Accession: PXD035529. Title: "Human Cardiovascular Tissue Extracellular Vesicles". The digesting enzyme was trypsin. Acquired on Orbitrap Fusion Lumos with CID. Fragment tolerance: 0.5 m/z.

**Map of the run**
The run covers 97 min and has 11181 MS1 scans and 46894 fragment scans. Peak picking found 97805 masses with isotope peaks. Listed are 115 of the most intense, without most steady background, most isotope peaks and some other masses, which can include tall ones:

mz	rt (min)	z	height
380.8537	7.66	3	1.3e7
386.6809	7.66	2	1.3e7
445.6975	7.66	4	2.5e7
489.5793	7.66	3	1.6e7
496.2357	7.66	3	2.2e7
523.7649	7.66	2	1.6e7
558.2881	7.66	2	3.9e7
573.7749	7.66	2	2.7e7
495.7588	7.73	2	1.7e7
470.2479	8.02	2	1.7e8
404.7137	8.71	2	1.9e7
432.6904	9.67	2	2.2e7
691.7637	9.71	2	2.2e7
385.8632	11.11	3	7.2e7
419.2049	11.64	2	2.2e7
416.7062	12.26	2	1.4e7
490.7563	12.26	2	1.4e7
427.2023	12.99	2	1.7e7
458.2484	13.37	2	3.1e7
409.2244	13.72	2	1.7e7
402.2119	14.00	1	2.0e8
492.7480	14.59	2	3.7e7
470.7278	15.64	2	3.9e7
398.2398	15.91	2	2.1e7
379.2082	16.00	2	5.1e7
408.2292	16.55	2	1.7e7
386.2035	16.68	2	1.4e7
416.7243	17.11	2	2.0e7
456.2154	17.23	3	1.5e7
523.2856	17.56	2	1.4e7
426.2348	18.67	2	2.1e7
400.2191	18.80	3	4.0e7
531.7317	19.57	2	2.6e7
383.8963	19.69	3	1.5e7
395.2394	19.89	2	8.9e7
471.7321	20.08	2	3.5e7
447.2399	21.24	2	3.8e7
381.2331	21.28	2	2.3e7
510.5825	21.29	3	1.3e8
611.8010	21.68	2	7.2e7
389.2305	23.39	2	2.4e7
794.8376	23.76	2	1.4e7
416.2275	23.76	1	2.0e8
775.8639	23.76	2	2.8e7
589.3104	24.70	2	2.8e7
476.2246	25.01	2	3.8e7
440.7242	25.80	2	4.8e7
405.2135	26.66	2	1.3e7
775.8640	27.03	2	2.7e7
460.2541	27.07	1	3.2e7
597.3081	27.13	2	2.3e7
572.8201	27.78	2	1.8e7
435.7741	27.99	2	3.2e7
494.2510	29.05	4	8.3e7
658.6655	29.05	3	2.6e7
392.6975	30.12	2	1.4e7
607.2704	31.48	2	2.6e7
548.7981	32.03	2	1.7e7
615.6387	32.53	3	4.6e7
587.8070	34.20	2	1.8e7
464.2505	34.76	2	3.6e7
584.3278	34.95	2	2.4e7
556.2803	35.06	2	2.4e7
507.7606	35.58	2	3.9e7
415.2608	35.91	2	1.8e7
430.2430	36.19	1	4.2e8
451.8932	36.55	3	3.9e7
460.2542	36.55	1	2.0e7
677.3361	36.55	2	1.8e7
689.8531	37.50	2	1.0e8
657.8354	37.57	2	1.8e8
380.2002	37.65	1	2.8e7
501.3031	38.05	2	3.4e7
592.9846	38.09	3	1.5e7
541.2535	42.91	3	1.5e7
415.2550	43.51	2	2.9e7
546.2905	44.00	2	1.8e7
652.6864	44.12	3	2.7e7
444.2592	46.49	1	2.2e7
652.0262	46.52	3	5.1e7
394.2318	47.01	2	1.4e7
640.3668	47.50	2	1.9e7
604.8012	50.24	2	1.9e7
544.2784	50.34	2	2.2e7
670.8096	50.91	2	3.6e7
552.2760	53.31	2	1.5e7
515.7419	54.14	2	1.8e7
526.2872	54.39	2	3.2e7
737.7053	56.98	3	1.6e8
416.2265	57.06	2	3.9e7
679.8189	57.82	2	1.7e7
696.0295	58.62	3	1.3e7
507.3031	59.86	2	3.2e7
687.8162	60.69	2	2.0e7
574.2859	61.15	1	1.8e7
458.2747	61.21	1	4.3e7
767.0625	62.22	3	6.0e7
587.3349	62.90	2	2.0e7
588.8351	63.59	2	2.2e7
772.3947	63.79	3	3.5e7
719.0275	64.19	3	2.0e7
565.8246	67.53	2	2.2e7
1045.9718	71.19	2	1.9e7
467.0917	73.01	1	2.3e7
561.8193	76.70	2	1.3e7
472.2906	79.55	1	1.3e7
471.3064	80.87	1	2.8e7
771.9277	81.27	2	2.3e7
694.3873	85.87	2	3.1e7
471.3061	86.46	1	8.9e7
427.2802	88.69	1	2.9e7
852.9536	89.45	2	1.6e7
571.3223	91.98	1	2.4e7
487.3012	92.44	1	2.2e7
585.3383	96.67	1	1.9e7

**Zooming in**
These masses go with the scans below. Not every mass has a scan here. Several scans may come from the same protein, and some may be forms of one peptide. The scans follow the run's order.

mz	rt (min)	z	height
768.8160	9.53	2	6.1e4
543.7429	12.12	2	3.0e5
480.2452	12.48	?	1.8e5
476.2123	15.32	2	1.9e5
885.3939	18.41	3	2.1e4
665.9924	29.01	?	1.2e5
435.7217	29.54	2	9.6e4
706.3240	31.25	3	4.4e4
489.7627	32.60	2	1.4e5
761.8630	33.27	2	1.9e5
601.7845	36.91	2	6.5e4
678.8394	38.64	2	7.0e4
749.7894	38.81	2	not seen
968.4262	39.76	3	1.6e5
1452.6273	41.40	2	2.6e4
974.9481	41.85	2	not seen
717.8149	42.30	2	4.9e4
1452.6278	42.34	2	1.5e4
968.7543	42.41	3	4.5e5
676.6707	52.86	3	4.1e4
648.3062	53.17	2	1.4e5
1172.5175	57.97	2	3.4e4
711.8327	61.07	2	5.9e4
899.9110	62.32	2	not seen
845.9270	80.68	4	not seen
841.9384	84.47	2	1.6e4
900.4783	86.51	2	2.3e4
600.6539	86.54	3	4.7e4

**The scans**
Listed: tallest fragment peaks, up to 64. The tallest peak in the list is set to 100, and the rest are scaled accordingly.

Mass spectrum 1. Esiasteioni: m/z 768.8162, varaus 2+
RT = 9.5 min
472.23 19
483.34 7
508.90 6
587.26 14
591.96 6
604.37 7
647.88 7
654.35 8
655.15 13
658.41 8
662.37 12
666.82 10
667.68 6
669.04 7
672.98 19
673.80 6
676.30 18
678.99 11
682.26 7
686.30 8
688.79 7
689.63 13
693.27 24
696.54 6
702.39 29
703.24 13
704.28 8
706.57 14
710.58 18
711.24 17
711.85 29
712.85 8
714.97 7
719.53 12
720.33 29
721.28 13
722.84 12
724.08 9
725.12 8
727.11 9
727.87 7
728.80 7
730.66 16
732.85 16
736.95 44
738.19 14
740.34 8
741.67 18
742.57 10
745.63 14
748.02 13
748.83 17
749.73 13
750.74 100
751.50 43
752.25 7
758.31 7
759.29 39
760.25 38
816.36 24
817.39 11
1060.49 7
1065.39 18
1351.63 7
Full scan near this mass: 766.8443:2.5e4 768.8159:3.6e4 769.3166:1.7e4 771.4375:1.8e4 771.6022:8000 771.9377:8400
Putative peptide: GQGSM[Oxidation]DEGTADERAP
Assignment confidence: confident
Protein: Lysosome membrane protein 2 (SCARB2, Q14108)
Fragment annotation: 472.23 y4; 587.26 y5; 658.41 y6; 759.29 y7; 816.36 y8; 1060.49 y10; 604.37 y11++; 647.88 y12++; 1351.63 y13; 676.30 y13++; 740.34 y14++; 1065.39 b11; 711.24 b14++; 693.27 a7; 817.39 y8 isotope

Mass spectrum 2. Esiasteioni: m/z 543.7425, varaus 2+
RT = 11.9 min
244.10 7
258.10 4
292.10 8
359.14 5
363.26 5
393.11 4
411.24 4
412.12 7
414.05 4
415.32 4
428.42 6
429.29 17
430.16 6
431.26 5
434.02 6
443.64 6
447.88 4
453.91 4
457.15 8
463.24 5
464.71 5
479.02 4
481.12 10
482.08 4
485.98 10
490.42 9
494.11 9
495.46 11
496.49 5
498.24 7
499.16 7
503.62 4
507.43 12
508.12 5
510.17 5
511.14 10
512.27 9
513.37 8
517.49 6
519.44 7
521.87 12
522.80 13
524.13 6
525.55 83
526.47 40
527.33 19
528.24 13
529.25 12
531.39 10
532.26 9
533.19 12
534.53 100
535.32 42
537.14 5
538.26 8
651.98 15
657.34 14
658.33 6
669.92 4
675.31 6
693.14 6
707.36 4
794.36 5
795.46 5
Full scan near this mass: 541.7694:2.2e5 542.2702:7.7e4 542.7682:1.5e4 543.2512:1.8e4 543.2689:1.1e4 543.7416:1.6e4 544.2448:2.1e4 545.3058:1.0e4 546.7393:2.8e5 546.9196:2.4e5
Putative peptide: EATQEAFM[Dioxidation]K
Assignment confidence: likely
Protein: Fructose-bisphosphate aldolase B (ALDOB, P05062), if the peptide is right
Fragment annotation: 457.15 y3; 657.34 y5; 292.10 y2-H2O; 511.14 y4-NH3; 412.12 b4-H2O; 534.53 p-H2O++; 658.33 y5 isotope

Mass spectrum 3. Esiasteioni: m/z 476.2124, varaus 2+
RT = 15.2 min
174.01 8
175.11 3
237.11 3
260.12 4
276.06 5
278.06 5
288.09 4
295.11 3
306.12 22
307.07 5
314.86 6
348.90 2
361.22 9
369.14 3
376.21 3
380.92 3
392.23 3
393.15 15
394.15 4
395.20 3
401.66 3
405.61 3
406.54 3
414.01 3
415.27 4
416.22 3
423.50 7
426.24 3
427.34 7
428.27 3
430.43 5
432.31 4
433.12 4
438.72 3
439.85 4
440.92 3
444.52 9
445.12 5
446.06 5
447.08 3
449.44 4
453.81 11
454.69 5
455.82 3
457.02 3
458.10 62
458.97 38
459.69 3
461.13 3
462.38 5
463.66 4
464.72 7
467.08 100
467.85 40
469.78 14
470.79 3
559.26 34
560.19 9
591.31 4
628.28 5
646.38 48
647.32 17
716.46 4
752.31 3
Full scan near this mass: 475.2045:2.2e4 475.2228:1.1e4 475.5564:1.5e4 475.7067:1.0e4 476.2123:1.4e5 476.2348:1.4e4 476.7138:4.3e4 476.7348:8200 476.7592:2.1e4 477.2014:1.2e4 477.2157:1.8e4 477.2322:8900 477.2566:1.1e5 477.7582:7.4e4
Putative peptide: SW[Dioxidation]SPTGER
Assignment confidence: probable
Protein: Hematopoietic progenitor cell antigen CD34 (CD34, P28906)
Fragment annotation: 175.11 y1; 361.22 y3; 559.26 y5; 646.38 y6; 306.12 b2; 393.15 b3; 591.31 b5; 628.28 y6-H2O; 288.09 b2-H2O; 278.06 a2; 467.08 p-H2O++; 394.15 b3 isotope; 560.19 y5 isotope; 647.32 y6 isotope

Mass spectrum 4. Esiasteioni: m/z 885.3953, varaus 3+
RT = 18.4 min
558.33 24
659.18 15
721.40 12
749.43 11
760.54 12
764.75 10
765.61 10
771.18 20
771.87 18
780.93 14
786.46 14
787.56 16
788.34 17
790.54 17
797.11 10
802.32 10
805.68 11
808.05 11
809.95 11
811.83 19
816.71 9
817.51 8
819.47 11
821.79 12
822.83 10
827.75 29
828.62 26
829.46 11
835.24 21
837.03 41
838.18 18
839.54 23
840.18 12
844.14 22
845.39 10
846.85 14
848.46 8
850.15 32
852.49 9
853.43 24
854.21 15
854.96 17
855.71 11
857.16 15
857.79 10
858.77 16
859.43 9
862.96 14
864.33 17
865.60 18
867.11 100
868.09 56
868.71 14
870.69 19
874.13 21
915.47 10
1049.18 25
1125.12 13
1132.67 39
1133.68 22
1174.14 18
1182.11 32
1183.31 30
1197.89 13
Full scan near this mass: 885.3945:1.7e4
Putative peptide: M[Dioxidation]QVDQEEPHVEEQQQQTPAENK
Assignment confidence: unlikely
Protein: Heat shock 70 kDa protein 4 (HSPA4, P34932), if the peptide is right
Fragment annotation: 558.33 y5; 659.18 y6; 787.56 y7; 915.47 y8; 1132.67 y19++; 1182.11 y20++; 870.69 b14++; 1049.18 b17++

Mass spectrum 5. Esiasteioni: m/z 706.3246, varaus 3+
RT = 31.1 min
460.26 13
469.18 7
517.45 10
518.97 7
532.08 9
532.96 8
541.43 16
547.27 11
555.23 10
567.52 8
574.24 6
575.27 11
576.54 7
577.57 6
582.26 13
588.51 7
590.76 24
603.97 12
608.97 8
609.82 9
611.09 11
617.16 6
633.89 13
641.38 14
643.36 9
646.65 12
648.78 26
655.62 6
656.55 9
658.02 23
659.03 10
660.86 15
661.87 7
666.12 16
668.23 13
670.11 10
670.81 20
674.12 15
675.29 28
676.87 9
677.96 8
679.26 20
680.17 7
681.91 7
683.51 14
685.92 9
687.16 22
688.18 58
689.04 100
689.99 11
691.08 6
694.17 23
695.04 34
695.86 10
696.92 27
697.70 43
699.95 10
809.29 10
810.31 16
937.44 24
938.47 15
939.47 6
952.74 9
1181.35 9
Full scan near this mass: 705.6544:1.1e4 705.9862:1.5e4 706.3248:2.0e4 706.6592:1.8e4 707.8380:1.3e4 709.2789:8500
Putative peptide: GEISSHELNNVQDNEM[Dioxidation]LR
Assignment confidence: unlikely
Protein: Sodium/hydrogen exchanger 6 (SLC9A6, Q92581), if the peptide is right
Fragment annotation: 694.17 y5; 809.29 y6; 937.44 y7; 469.18 y7++; 518.97 y8++; 689.04 y11++; 611.09 b6; 541.43 b10++; 590.76 b11++; 938.47 y7 isotope

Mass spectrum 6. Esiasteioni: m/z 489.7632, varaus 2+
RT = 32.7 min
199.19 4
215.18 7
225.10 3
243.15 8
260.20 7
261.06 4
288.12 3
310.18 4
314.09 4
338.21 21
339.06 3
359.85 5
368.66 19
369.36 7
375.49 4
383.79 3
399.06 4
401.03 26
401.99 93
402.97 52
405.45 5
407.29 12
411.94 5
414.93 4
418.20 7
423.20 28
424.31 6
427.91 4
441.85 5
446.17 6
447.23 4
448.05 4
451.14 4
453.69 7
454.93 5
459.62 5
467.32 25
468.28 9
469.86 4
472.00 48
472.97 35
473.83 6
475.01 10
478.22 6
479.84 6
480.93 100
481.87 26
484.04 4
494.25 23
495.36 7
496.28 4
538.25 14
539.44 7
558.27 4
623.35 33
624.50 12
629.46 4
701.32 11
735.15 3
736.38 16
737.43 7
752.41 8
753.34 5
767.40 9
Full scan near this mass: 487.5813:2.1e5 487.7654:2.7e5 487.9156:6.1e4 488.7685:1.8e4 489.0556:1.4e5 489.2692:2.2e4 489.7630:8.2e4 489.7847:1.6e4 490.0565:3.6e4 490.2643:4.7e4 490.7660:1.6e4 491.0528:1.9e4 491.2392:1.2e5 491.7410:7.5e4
Putative peptide: EIIEAM[Dioxidation]LK
Assignment confidence: probable
Protein: Lysosome membrane protein 2 (SCARB2, Q14108)
Fragment annotation: 260.20 y2; 423.20 y3; 494.25 y4; 623.35 y5; 736.38 y6; 368.66 y6++; 243.15 b2; 225.10 b2-H2O; 338.21 b3-H2O; 467.32 b4-H2O; 538.25 b5-H2O; 701.32 b6-H2O; 215.18 a2; 480.93 p-H2O++; 424.31 y3 isotope; 468.28 b4-H2O isotope; 495.36 y4 isotope; 624.50 y5 isotope; 737.43 y6 isotope

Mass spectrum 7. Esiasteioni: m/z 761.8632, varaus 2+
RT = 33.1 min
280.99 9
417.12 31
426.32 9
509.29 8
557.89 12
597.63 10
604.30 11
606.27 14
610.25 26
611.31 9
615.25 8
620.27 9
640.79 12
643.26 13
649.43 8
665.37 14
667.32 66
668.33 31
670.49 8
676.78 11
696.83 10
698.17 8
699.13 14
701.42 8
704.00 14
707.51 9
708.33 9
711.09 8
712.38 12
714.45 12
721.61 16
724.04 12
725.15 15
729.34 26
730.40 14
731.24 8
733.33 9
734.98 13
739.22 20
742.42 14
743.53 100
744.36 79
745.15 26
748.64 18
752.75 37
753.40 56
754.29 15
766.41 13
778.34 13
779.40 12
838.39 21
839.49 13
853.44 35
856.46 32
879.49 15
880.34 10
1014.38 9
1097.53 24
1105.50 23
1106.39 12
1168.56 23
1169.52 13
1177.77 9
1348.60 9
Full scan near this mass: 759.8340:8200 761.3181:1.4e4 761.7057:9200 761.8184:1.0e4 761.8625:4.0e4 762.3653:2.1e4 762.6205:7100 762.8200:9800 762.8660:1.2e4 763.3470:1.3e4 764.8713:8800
Putative peptide: GILAADESVGTM[Dioxidation]GNR
Assignment confidence: probable
Protein: Fructose-bisphosphate aldolase B (ALDOB, P05062)
Fragment annotation: 509.29 y4; 610.25 y5; 667.32 y6; 766.41 y7; 853.44 y8; 1097.53 y10; 1168.56 y11; 620.27 y12++; 426.32 b5; 670.49 b7; 856.46 b9; 1348.60 b14; 838.39 b9-H2O; 752.75 p-H2O++; 611.31 y5 isotope; 668.33 y6 isotope; 839.49 b9-H2O isotope; 1169.52 y11 isotope

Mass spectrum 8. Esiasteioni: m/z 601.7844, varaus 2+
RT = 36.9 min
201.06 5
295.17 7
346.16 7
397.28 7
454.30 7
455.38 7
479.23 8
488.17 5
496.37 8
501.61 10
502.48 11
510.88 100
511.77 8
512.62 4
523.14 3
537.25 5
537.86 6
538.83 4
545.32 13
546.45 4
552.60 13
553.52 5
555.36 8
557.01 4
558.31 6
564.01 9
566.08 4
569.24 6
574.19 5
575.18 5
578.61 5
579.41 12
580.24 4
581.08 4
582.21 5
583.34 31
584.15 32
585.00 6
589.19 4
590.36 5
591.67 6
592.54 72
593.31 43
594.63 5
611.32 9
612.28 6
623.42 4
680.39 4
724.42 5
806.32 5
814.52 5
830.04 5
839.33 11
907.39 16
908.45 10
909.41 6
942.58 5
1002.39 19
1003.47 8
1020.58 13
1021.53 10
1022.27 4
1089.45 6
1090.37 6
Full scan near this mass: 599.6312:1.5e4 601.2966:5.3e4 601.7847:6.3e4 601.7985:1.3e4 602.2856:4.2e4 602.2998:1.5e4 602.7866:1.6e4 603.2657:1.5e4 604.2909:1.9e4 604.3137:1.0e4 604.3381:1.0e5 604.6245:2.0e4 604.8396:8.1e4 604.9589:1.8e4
Putative peptide: LSM[Dioxidation]DIDVSYK
Assignment confidence: probable
Protein: Complement C5 (C5, P01031)
Fragment annotation: 397.28 y3; 496.37 y4; 611.32 y5; 724.42 y6; 839.33 y7; 1002.39 y8; 501.61 y8++; 1089.45 y9; 545.32 y9++; 201.06 b2; 806.32 b7; 346.16 b3-H2O; 574.19 b5-H2O; 1003.47 y8 isotope

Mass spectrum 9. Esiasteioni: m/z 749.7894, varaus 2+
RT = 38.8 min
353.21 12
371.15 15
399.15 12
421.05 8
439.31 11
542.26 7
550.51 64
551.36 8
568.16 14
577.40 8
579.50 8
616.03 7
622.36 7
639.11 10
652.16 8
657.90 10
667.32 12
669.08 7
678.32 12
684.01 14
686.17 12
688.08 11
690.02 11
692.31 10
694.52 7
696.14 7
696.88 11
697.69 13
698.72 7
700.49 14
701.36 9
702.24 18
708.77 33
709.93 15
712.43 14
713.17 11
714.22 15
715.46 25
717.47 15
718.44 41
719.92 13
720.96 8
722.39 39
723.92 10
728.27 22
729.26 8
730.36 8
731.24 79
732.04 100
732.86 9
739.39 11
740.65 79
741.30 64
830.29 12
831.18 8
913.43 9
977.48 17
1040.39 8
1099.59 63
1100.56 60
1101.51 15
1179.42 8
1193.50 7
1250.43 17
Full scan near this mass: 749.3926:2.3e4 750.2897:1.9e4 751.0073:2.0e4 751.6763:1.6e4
Putative peptide: M[Oxidation]TGSEFDFEEM[Dioxidation]K
Assignment confidence: probable
Protein: Rab GDP dissociation inhibitor beta (GDI2, P50395)
Fragment annotation: 439.31 y3; 568.16 y4; 715.46 y5; 830.29 y6; 977.48 y7; 1193.50 y9; 1250.43 y10; 669.08 b6; 913.43 b8-H2O; 740.65 p-H2O++

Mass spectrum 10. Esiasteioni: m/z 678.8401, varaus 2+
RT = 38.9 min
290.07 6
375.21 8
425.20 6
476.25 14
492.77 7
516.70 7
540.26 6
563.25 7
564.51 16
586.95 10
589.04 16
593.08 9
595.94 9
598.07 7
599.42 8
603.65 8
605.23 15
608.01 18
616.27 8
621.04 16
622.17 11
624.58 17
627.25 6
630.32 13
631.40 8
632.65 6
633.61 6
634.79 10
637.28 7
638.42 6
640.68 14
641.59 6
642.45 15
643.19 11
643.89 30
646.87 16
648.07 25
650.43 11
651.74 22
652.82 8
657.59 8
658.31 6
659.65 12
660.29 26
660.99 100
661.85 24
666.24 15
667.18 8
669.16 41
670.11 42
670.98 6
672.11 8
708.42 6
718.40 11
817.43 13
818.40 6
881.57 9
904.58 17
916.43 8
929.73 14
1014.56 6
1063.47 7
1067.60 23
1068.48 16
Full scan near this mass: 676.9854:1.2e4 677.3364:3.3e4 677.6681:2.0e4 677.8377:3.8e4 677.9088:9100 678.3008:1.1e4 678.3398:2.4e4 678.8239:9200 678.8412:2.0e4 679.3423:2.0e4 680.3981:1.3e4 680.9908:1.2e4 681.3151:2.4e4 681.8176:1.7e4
Putative peptide: AAM[Oxidation]YSVEITVEK
Assignment confidence: confident
Protein: Paralemmin-1 (PALM, O75781)
Fragment annotation: 375.21 y3; 476.25 y4; 718.40 y6; 817.43 y7; 904.58 y8; 1067.60 y9; 608.01 y10++; 290.07 b3; 540.26 b5; 881.57 b8; 1063.47 b10-H2O; 425.20 a4; 670.11 p-H2O++; 818.40 y7 isotope; 1068.48 y9 isotope

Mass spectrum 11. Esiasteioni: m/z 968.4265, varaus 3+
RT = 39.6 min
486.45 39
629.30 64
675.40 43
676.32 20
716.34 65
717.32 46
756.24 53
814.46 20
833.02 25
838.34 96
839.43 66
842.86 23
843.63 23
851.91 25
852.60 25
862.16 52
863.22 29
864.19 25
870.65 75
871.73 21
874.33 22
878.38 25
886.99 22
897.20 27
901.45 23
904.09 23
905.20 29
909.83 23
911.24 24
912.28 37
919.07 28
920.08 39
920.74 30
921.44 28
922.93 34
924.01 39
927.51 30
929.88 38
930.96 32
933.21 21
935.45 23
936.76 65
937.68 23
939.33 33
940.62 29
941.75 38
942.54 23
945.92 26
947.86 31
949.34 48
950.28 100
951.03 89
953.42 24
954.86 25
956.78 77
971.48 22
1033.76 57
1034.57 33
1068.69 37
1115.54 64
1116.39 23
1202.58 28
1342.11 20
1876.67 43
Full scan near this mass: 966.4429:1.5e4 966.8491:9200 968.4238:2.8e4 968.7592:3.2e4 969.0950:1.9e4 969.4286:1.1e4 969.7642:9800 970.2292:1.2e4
Putative peptide: LGEDPYYTENGGGQGYSSGPGTSPEAQGK
Assignment confidence: probable
Protein: Hematopoietic progenitor cell antigen CD34 (CD34, P28906)
Fragment annotation: 629.30 y6; 716.34 y7; 874.33 y9; 971.48 y10; 486.45 y10++; 1115.54 y12; 1202.58 y13; 833.02 y18++; 1033.76 y22++; 675.40 b6; 838.34 b7; 939.33 b8; 953.42 y10-H2O; 852.60 y19-H2O++; 921.44 b8-H2O; 676.32 b6 isotope; 839.43 b7 isotope; 1116.39 y12 isotope

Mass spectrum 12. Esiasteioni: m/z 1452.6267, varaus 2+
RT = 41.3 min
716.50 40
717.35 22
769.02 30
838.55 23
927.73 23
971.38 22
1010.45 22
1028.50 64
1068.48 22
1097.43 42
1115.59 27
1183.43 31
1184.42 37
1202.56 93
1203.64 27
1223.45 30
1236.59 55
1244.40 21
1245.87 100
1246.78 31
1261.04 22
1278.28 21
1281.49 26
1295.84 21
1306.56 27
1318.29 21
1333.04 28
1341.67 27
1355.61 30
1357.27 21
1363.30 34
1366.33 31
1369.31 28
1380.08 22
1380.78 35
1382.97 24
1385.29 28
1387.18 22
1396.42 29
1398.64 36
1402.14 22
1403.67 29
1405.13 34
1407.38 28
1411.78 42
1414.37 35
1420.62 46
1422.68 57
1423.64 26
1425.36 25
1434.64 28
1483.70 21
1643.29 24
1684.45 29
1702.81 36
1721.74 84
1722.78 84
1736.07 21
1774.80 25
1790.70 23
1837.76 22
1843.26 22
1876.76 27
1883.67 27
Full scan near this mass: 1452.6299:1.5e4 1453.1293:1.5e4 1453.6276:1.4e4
Compared with scan 11, this peptide measures about 0.98 Da heavier. Recurring here: that scan's y7, y10 and y13.
Putative peptide: LGEDPYYTEN[Deamidated]GGGQGYSSGPGTSPEAQGK
Assignment confidence: likely
Protein: Hematopoietic progenitor cell antigen CD34 (CD34, P28906), if the peptide is right
Fragment annotation: 716.50 y7; 971.38 y10; 1028.50 y11; 1202.56 y13; 1422.68 y15; 1721.74 y19; 1245.87 y25++; 1068.48 b9; 1183.43 b10; 1702.81 b16; 1876.76 b18; 1010.45 y11-H2O; 1387.18 y28-H2O++; 1223.45 b11-NH3; 1115.59 y12 or y23++; 717.35 y7 isotope; 1203.64 y13 isotope; 1423.64 y15 isotope; 1722.78 y19 isotope

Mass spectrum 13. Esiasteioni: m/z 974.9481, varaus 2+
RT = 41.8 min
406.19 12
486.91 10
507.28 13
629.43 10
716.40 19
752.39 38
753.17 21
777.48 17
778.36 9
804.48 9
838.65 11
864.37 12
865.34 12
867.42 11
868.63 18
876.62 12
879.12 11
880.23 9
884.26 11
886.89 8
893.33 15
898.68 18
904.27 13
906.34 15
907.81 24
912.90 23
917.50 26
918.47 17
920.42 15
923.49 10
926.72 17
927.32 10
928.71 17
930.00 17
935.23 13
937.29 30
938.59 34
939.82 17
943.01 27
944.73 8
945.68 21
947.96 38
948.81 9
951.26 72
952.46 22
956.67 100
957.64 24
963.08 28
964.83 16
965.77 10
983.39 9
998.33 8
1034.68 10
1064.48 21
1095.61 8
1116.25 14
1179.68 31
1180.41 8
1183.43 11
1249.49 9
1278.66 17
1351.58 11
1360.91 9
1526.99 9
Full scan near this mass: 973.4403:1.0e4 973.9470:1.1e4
Putative peptide: EPNSENVDISSGGGVTGW[Oxidation]K
Assignment confidence: likely
Protein: Ras-related protein Rab-10 (RAB10, P61026), if the peptide is right
Fragment annotation: 406.19 y3; 507.28 y4; 777.48 y8; 864.37 y9; 951.26 y10; 1064.48 y11; 1179.68 y12; 1278.66 y13; 998.33 b9; 752.39 b7-H2O; 867.42 b8-H2O; 778.36 y8 isotope; 952.46 y10 isotope

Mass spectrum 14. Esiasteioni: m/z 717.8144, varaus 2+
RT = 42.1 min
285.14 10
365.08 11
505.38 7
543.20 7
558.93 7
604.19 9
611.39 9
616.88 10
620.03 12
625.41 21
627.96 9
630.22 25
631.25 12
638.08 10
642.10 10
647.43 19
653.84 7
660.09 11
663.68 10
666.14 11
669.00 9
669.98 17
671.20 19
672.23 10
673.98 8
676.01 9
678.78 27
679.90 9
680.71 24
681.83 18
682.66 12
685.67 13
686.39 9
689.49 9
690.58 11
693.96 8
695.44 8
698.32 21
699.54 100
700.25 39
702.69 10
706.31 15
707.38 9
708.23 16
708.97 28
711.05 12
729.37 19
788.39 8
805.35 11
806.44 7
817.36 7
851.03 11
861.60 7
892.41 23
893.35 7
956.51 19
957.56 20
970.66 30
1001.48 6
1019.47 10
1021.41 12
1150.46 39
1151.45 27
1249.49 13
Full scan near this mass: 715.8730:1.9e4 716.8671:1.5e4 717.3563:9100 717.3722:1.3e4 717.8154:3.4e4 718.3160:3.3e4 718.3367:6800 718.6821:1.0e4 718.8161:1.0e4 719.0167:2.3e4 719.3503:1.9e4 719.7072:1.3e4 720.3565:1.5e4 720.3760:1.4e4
Putative peptide: NAVEEYVYEM[Dioxidation]R
Assignment confidence: probable
Protein: Heat shock 70 kDa protein 4 (HSPA4, P34932)
Fragment annotation: 630.22 y4; 729.37 y5; 892.41 y6; 1021.41 y7; 1150.46 y8; 1249.49 y9; 625.41 y9++; 285.14 b3; 543.20 b5; 706.31 b6; 805.35 b7; 788.39 b7-NH3; 708.97 p-H2O++; 631.25 y4 isotope; 806.44 b7 isotope; 893.35 y6 isotope; 1151.45 y8 isotope

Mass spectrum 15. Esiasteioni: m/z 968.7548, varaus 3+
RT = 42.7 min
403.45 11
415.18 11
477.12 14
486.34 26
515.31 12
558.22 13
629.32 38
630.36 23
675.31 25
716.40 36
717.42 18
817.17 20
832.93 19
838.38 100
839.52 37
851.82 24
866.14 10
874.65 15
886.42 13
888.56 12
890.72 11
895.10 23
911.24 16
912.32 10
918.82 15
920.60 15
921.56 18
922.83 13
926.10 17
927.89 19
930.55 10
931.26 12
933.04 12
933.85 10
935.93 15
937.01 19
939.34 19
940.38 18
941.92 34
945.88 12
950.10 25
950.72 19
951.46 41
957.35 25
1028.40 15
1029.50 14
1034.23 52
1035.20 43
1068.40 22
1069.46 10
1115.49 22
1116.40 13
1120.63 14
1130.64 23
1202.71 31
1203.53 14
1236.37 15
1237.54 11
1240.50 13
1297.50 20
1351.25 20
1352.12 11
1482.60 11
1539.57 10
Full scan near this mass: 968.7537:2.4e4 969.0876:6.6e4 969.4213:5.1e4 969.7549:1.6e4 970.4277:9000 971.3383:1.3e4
Against scan 11, this peptide measures about 0.98 Da heavier. Recurring here: that scan's b7, y6, y7, y10++, y12, y13, y18++ and y22++.
Putative peptide: LGEDPYYTEN[Deamidated]GGGQGYSSGPGTSPEAQGK
Assignment confidence: probable
Protein: Hematopoietic progenitor cell antigen CD34 (CD34, P28906)
Fragment annotation: 629.32 y6; 716.40 y7; 486.34 y10++; 1028.40 y11; 1115.49 y12; 558.22 y12++; 1202.71 y13; 832.93 y18++; 918.82 y20++; 1034.23 y22++; 415.18 b4; 675.31 b6; 838.38 b7; 1068.40 b9; 1240.50 b11; 1297.50 b12; 1482.60 b14; 1539.57 b15; 851.82 b16++; 1351.25 b27++; 886.42 b17-H2O++; 939.34 b8 or b18++; 717.42 y7 isotope; 839.52 b7 isotope; 1069.46 b9 isotope; 1116.40 y12 isotope; 1203.53 y13 isotope

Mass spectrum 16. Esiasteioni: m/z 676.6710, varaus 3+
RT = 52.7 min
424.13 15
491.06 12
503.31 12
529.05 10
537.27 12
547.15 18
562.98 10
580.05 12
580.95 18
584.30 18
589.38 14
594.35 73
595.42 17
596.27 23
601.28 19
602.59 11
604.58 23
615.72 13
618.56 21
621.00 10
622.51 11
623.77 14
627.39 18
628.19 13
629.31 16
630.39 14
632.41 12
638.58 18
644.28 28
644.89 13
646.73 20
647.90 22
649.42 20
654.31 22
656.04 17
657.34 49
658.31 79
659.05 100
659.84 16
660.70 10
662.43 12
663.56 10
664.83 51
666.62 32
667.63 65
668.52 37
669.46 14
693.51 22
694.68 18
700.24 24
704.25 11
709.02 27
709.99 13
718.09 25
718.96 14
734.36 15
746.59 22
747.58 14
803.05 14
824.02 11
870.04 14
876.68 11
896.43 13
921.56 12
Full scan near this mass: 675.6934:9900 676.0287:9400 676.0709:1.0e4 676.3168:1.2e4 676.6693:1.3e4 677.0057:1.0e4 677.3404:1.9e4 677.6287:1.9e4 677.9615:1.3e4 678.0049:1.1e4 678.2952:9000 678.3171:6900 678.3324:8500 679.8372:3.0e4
Putative peptide: FRSETITEEELVGLM[Dioxidation]NK
Assignment confidence: unlikely
Protein: Carbonyl reductase [NADPH] 1 (CBR1, P16152), if the peptide is right
Fragment annotation: 424.13 y3; 537.27 y4; 594.35 y5; 693.51 y6; 647.90 y11++; 734.36 b6; 718.09 b12++; 803.05 b14++; 595.42 y5 isotope

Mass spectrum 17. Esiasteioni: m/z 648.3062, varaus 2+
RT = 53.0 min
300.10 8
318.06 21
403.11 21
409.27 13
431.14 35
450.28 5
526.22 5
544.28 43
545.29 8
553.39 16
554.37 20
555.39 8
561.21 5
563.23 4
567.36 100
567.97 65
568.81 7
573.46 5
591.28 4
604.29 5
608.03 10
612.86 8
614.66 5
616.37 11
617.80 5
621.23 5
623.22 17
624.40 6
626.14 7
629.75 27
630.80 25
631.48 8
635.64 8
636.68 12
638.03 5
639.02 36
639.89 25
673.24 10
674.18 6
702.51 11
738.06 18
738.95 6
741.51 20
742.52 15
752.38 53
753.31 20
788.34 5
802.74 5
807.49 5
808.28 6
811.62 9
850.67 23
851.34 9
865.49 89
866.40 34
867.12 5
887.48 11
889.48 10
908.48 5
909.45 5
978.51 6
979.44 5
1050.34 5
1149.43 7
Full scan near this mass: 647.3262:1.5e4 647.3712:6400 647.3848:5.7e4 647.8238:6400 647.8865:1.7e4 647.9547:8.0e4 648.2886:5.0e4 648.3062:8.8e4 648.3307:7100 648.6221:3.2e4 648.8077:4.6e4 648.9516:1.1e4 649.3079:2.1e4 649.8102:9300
Putative peptide: DSDIIEDVM[Dioxidation]VK
Assignment confidence: probable
Protein: Endonuclease domain-containing 1 protein (ENDOD1, O94919)
Fragment annotation: 409.27 y3; 623.22 y5; 752.38 y6; 865.49 y7; 978.51 y8; 318.06 b3; 431.14 b4; 544.28 b5; 673.24 b6; 788.34 b7; 887.48 b8; 1050.34 b9; 1149.43 b10; 300.10 b3-H2O; 526.22 b5-H2O; 403.11 a4; 639.02 p-H2O++; 545.29 b5 isotope; 624.40 y5 isotope; 753.31 y6 isotope; 866.40 y7 isotope

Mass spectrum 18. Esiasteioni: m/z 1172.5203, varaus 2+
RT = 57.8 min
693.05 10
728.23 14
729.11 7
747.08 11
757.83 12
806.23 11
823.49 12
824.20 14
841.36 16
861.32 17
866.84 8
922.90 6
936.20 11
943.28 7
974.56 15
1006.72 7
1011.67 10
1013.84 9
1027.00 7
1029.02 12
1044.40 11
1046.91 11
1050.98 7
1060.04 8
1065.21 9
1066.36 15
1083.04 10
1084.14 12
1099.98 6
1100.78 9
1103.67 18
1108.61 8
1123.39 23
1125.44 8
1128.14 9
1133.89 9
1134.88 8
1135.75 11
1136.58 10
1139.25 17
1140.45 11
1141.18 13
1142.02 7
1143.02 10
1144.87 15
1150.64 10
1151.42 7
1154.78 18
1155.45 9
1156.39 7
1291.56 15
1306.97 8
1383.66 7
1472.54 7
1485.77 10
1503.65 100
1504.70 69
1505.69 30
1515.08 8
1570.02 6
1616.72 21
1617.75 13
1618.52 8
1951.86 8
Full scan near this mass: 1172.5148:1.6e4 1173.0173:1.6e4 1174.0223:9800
Putative peptide: NDYATM[Dioxidation]LPDSTEIDQDTINR
Assignment confidence: unlikely
Protein: Collagen alpha-2(VI) chain (COL6A2, P12110), if the peptide is right
Fragment annotation: 861.32 y7; 974.56 y8; 1291.56 y11; 1503.65 y13; 1616.72 y14; 1951.86 y17; 728.23 b6; 841.36 b7; 1140.45 b10; 824.20 b7-NH3; 1123.39 b10-NH3; 729.11 b6 isotope; 1504.70 y13 isotope; 1617.75 y14 isotope

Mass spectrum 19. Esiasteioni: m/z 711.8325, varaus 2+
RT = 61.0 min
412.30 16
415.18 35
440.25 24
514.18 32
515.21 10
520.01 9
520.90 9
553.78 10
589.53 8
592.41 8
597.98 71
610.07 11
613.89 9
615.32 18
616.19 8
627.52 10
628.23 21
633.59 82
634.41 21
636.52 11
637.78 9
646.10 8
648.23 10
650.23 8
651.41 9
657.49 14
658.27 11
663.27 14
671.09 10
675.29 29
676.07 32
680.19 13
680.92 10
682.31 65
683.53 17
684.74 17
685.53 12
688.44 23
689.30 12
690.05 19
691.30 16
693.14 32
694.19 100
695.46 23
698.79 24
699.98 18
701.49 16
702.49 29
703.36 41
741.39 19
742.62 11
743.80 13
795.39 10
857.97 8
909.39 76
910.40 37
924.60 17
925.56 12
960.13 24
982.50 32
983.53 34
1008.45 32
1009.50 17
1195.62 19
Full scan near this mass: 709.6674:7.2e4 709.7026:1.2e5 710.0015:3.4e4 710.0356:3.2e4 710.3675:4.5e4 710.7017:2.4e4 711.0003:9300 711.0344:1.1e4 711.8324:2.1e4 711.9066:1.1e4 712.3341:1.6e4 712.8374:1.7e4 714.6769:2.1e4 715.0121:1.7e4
Putative peptide: DLWVNIDQM[Dioxidation]EK
Assignment confidence: probable
Protein: Plexin domain-containing protein 2 (PLXDC2, Q6UX71)
Fragment annotation: 682.31 y5; 795.39 y6; 909.39 y7; 1008.45 y8; 597.98 y9++; 415.18 b3; 514.18 b4; 628.23 b5; 741.39 b6; 515.21 b4 isotope; 910.40 y7 isotope; 1009.50 y8 isotope

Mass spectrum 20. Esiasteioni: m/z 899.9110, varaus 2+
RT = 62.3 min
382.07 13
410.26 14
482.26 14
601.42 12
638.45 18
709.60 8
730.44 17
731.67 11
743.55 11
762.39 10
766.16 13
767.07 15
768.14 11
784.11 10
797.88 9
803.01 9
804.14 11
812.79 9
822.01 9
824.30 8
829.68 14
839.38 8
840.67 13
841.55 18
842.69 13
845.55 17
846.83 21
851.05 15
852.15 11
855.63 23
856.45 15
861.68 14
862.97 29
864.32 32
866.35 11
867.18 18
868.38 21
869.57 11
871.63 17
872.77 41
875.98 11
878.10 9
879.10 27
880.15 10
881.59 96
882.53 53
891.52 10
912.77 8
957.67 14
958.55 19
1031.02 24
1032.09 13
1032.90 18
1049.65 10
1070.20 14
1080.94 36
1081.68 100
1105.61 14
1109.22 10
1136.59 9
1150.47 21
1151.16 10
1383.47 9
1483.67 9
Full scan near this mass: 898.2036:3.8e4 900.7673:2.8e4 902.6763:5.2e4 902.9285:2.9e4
Putative peptide: SNVDM[Dioxidation]DFEVENAVLGK
Assignment confidence: unlikely
Protein: Coagulation factor XIII A chain (F13A1, P00488), if the peptide is right
Fragment annotation: 601.42 y6; 730.44 y7; 829.68 y8; 958.55 y9; 1105.61 y10; 841.55 b7; 1383.47 b12; 824.30 b7-NH3

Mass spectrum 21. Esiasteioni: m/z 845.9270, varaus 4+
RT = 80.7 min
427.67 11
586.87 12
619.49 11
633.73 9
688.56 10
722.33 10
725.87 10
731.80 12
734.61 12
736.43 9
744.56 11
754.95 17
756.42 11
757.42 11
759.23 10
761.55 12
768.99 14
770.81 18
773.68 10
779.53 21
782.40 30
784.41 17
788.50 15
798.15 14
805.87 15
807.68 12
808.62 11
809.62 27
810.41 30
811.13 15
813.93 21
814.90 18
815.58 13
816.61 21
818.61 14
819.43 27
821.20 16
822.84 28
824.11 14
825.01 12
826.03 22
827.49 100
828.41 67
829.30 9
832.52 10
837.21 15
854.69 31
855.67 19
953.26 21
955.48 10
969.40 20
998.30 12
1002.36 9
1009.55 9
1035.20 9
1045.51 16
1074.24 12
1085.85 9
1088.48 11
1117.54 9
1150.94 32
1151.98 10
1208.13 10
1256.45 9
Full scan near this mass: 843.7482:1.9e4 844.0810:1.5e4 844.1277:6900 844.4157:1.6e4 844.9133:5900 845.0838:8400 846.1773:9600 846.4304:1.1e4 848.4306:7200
Putative peptide: no peptide assigned

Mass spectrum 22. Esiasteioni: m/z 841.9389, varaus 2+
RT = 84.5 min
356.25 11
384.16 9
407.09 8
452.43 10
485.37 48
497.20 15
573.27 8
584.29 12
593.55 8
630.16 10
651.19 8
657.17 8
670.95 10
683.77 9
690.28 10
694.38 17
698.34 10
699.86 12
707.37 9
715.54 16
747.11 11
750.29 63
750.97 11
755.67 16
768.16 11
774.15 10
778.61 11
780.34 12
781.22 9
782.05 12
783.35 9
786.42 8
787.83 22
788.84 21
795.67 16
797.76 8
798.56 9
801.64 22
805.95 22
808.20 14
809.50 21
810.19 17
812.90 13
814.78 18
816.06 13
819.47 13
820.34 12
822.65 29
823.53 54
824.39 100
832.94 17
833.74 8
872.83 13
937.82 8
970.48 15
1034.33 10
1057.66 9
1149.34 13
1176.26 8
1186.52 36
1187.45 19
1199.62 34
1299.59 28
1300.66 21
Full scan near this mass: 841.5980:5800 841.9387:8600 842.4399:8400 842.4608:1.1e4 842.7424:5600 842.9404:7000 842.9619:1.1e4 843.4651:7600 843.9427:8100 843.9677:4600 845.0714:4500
Putative peptide: VGNIIDTM[Dioxidation]ITDAFLK
Assignment confidence: possible
Protein: Deoxynucleoside triphosphate triphosphohydrolase SAMHD1 (SAMHD1, Q9Y3Z3), if the peptide is right
Fragment annotation: 407.09 y3; 694.38 y6; 970.48 y8; 1186.52 y10; 1299.59 y11; 384.16 b4; 497.20 b5; 356.25 a4; 584.29 a6; 832.94 p-H2O++; 1187.45 y10 isotope; 1300.66 y11 isotope

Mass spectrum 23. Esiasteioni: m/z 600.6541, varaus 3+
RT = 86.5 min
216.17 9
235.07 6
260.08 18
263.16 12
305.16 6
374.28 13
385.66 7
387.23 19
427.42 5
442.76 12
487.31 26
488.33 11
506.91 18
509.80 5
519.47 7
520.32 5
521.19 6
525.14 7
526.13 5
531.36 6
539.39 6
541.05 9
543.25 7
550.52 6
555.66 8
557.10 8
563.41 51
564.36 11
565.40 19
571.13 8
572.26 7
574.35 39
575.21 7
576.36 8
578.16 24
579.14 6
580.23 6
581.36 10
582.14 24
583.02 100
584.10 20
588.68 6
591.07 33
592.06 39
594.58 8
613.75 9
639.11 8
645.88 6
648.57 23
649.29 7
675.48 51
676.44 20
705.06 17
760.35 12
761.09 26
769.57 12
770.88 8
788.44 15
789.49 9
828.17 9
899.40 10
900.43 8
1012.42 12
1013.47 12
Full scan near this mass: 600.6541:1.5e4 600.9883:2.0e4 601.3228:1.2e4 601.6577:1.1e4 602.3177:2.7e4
Putative peptide: M[Dioxidation]VETTAYALLTSLNLK
Assignment confidence: probable
Protein: Complement C5 (C5, P01031)
Fragment annotation: 260.08 y2; 374.28 y3; 487.31 y4; 574.35 y5; 675.48 y6; 788.44 y7; 769.57 y14++; 263.16 b2; 899.40 b8; 1012.42 b9; 506.91 b9++; 563.41 b10++; 613.75 b11++; 770.88 b14++; 235.07 a2; 705.06 y13++ or b13-H2O++; 488.33 y4 isotope; 575.21 y5 isotope; 676.44 y6 isotope; 789.49 y7 isotope

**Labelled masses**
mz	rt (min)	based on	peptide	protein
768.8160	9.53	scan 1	GQGSM[Oxidation]DEGTADERAP	SCARB2
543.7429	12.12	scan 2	EATQEAFM[Dioxidation]K (uncertain)	ALDOB, if the peptide is right
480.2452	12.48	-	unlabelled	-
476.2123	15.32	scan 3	SW[Dioxidation]SPTGER	CD34
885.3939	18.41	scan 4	M[Dioxidation]QVDQEEPHVEEQQQQTPAENK (only a guess)	HSPA4, if the peptide is right
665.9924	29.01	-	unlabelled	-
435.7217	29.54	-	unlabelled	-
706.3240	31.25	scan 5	GEISSHELNNVQDNEM[Dioxidation]LR (only a guess)	SLC9A6, if the peptide is right
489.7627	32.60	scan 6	EIIEAM[Dioxidation]LK	SCARB2
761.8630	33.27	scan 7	GILAADESVGTM[Dioxidation]GNR	ALDOB
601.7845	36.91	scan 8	LSM[Dioxidation]DIDVSYK	C5
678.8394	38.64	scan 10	AAM[Oxidation]YSVEITVEK	PALM
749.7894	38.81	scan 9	M[Oxidation]TGSEFDFEEM[Dioxidation]K	GDI2
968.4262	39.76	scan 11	LGEDPYYTENGGGQGYSSGPGTSPEAQGK	CD34
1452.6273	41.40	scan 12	LGEDPYYTEN[Deamidated]GGGQGYSSGPGTSPEAQGK (uncertain)	CD34, if the peptide is right
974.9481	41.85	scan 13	EPNSENVDISSGGGVTGW[Oxidation]K (uncertain)	RAB10, if the peptide is right
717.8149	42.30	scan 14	NAVEEYVYEM[Dioxidation]R	HSPA4
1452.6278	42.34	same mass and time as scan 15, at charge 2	LGEDPYYTEN[Deamidated]GGGQGYSSGPGTSPEAQGK	CD34
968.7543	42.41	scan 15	LGEDPYYTEN[Deamidated]GGGQGYSSGPGTSPEAQGK	CD34
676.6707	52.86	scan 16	FRSETITEEELVGLM[Dioxidation]NK (only a guess)	CBR1, if the peptide is right
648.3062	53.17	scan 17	DSDIIEDVM[Dioxidation]VK	ENDOD1
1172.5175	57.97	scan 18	NDYATM[Dioxidation]LPDSTEIDQDTINR (only a guess)	COL6A2, if the peptide is right
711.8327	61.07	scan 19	DLWVNIDQM[Dioxidation]EK	PLXDC2
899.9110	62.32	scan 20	SNVDM[Dioxidation]DFEVENAVLGK (only a guess)	F13A1, if the peptide is right
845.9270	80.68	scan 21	unlabelled	-
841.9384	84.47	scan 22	VGNIIDTM[Dioxidation]ITDAFLK (only a guess)	SAMHD1, if the peptide is right
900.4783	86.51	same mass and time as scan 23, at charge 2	M[Dioxidation]VETTAYALLTSLNLK	C5
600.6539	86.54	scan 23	M[Dioxidation]VETTAYALLTSLNLK	C5

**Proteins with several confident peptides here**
- Scans 1 and 6: 2 peptides of Lysosome membrane protein 2 (SCARB2, Q14108). These scans cover residues 154-161 and 460-474 of its 478 residues.
- Scans 3, 11 and 15: 2 peptides of Hematopoietic progenitor cell antigen CD34 (CD34, P28906). These scans cover residues 316-352 of its 385 residues. Scan 12 may belong here too.
- Scans 8 and 23: 2 peptides of Complement C5 (C5, P01031). These scans cover residues 1247-1262 and 1309-1318 of its 1676 residues.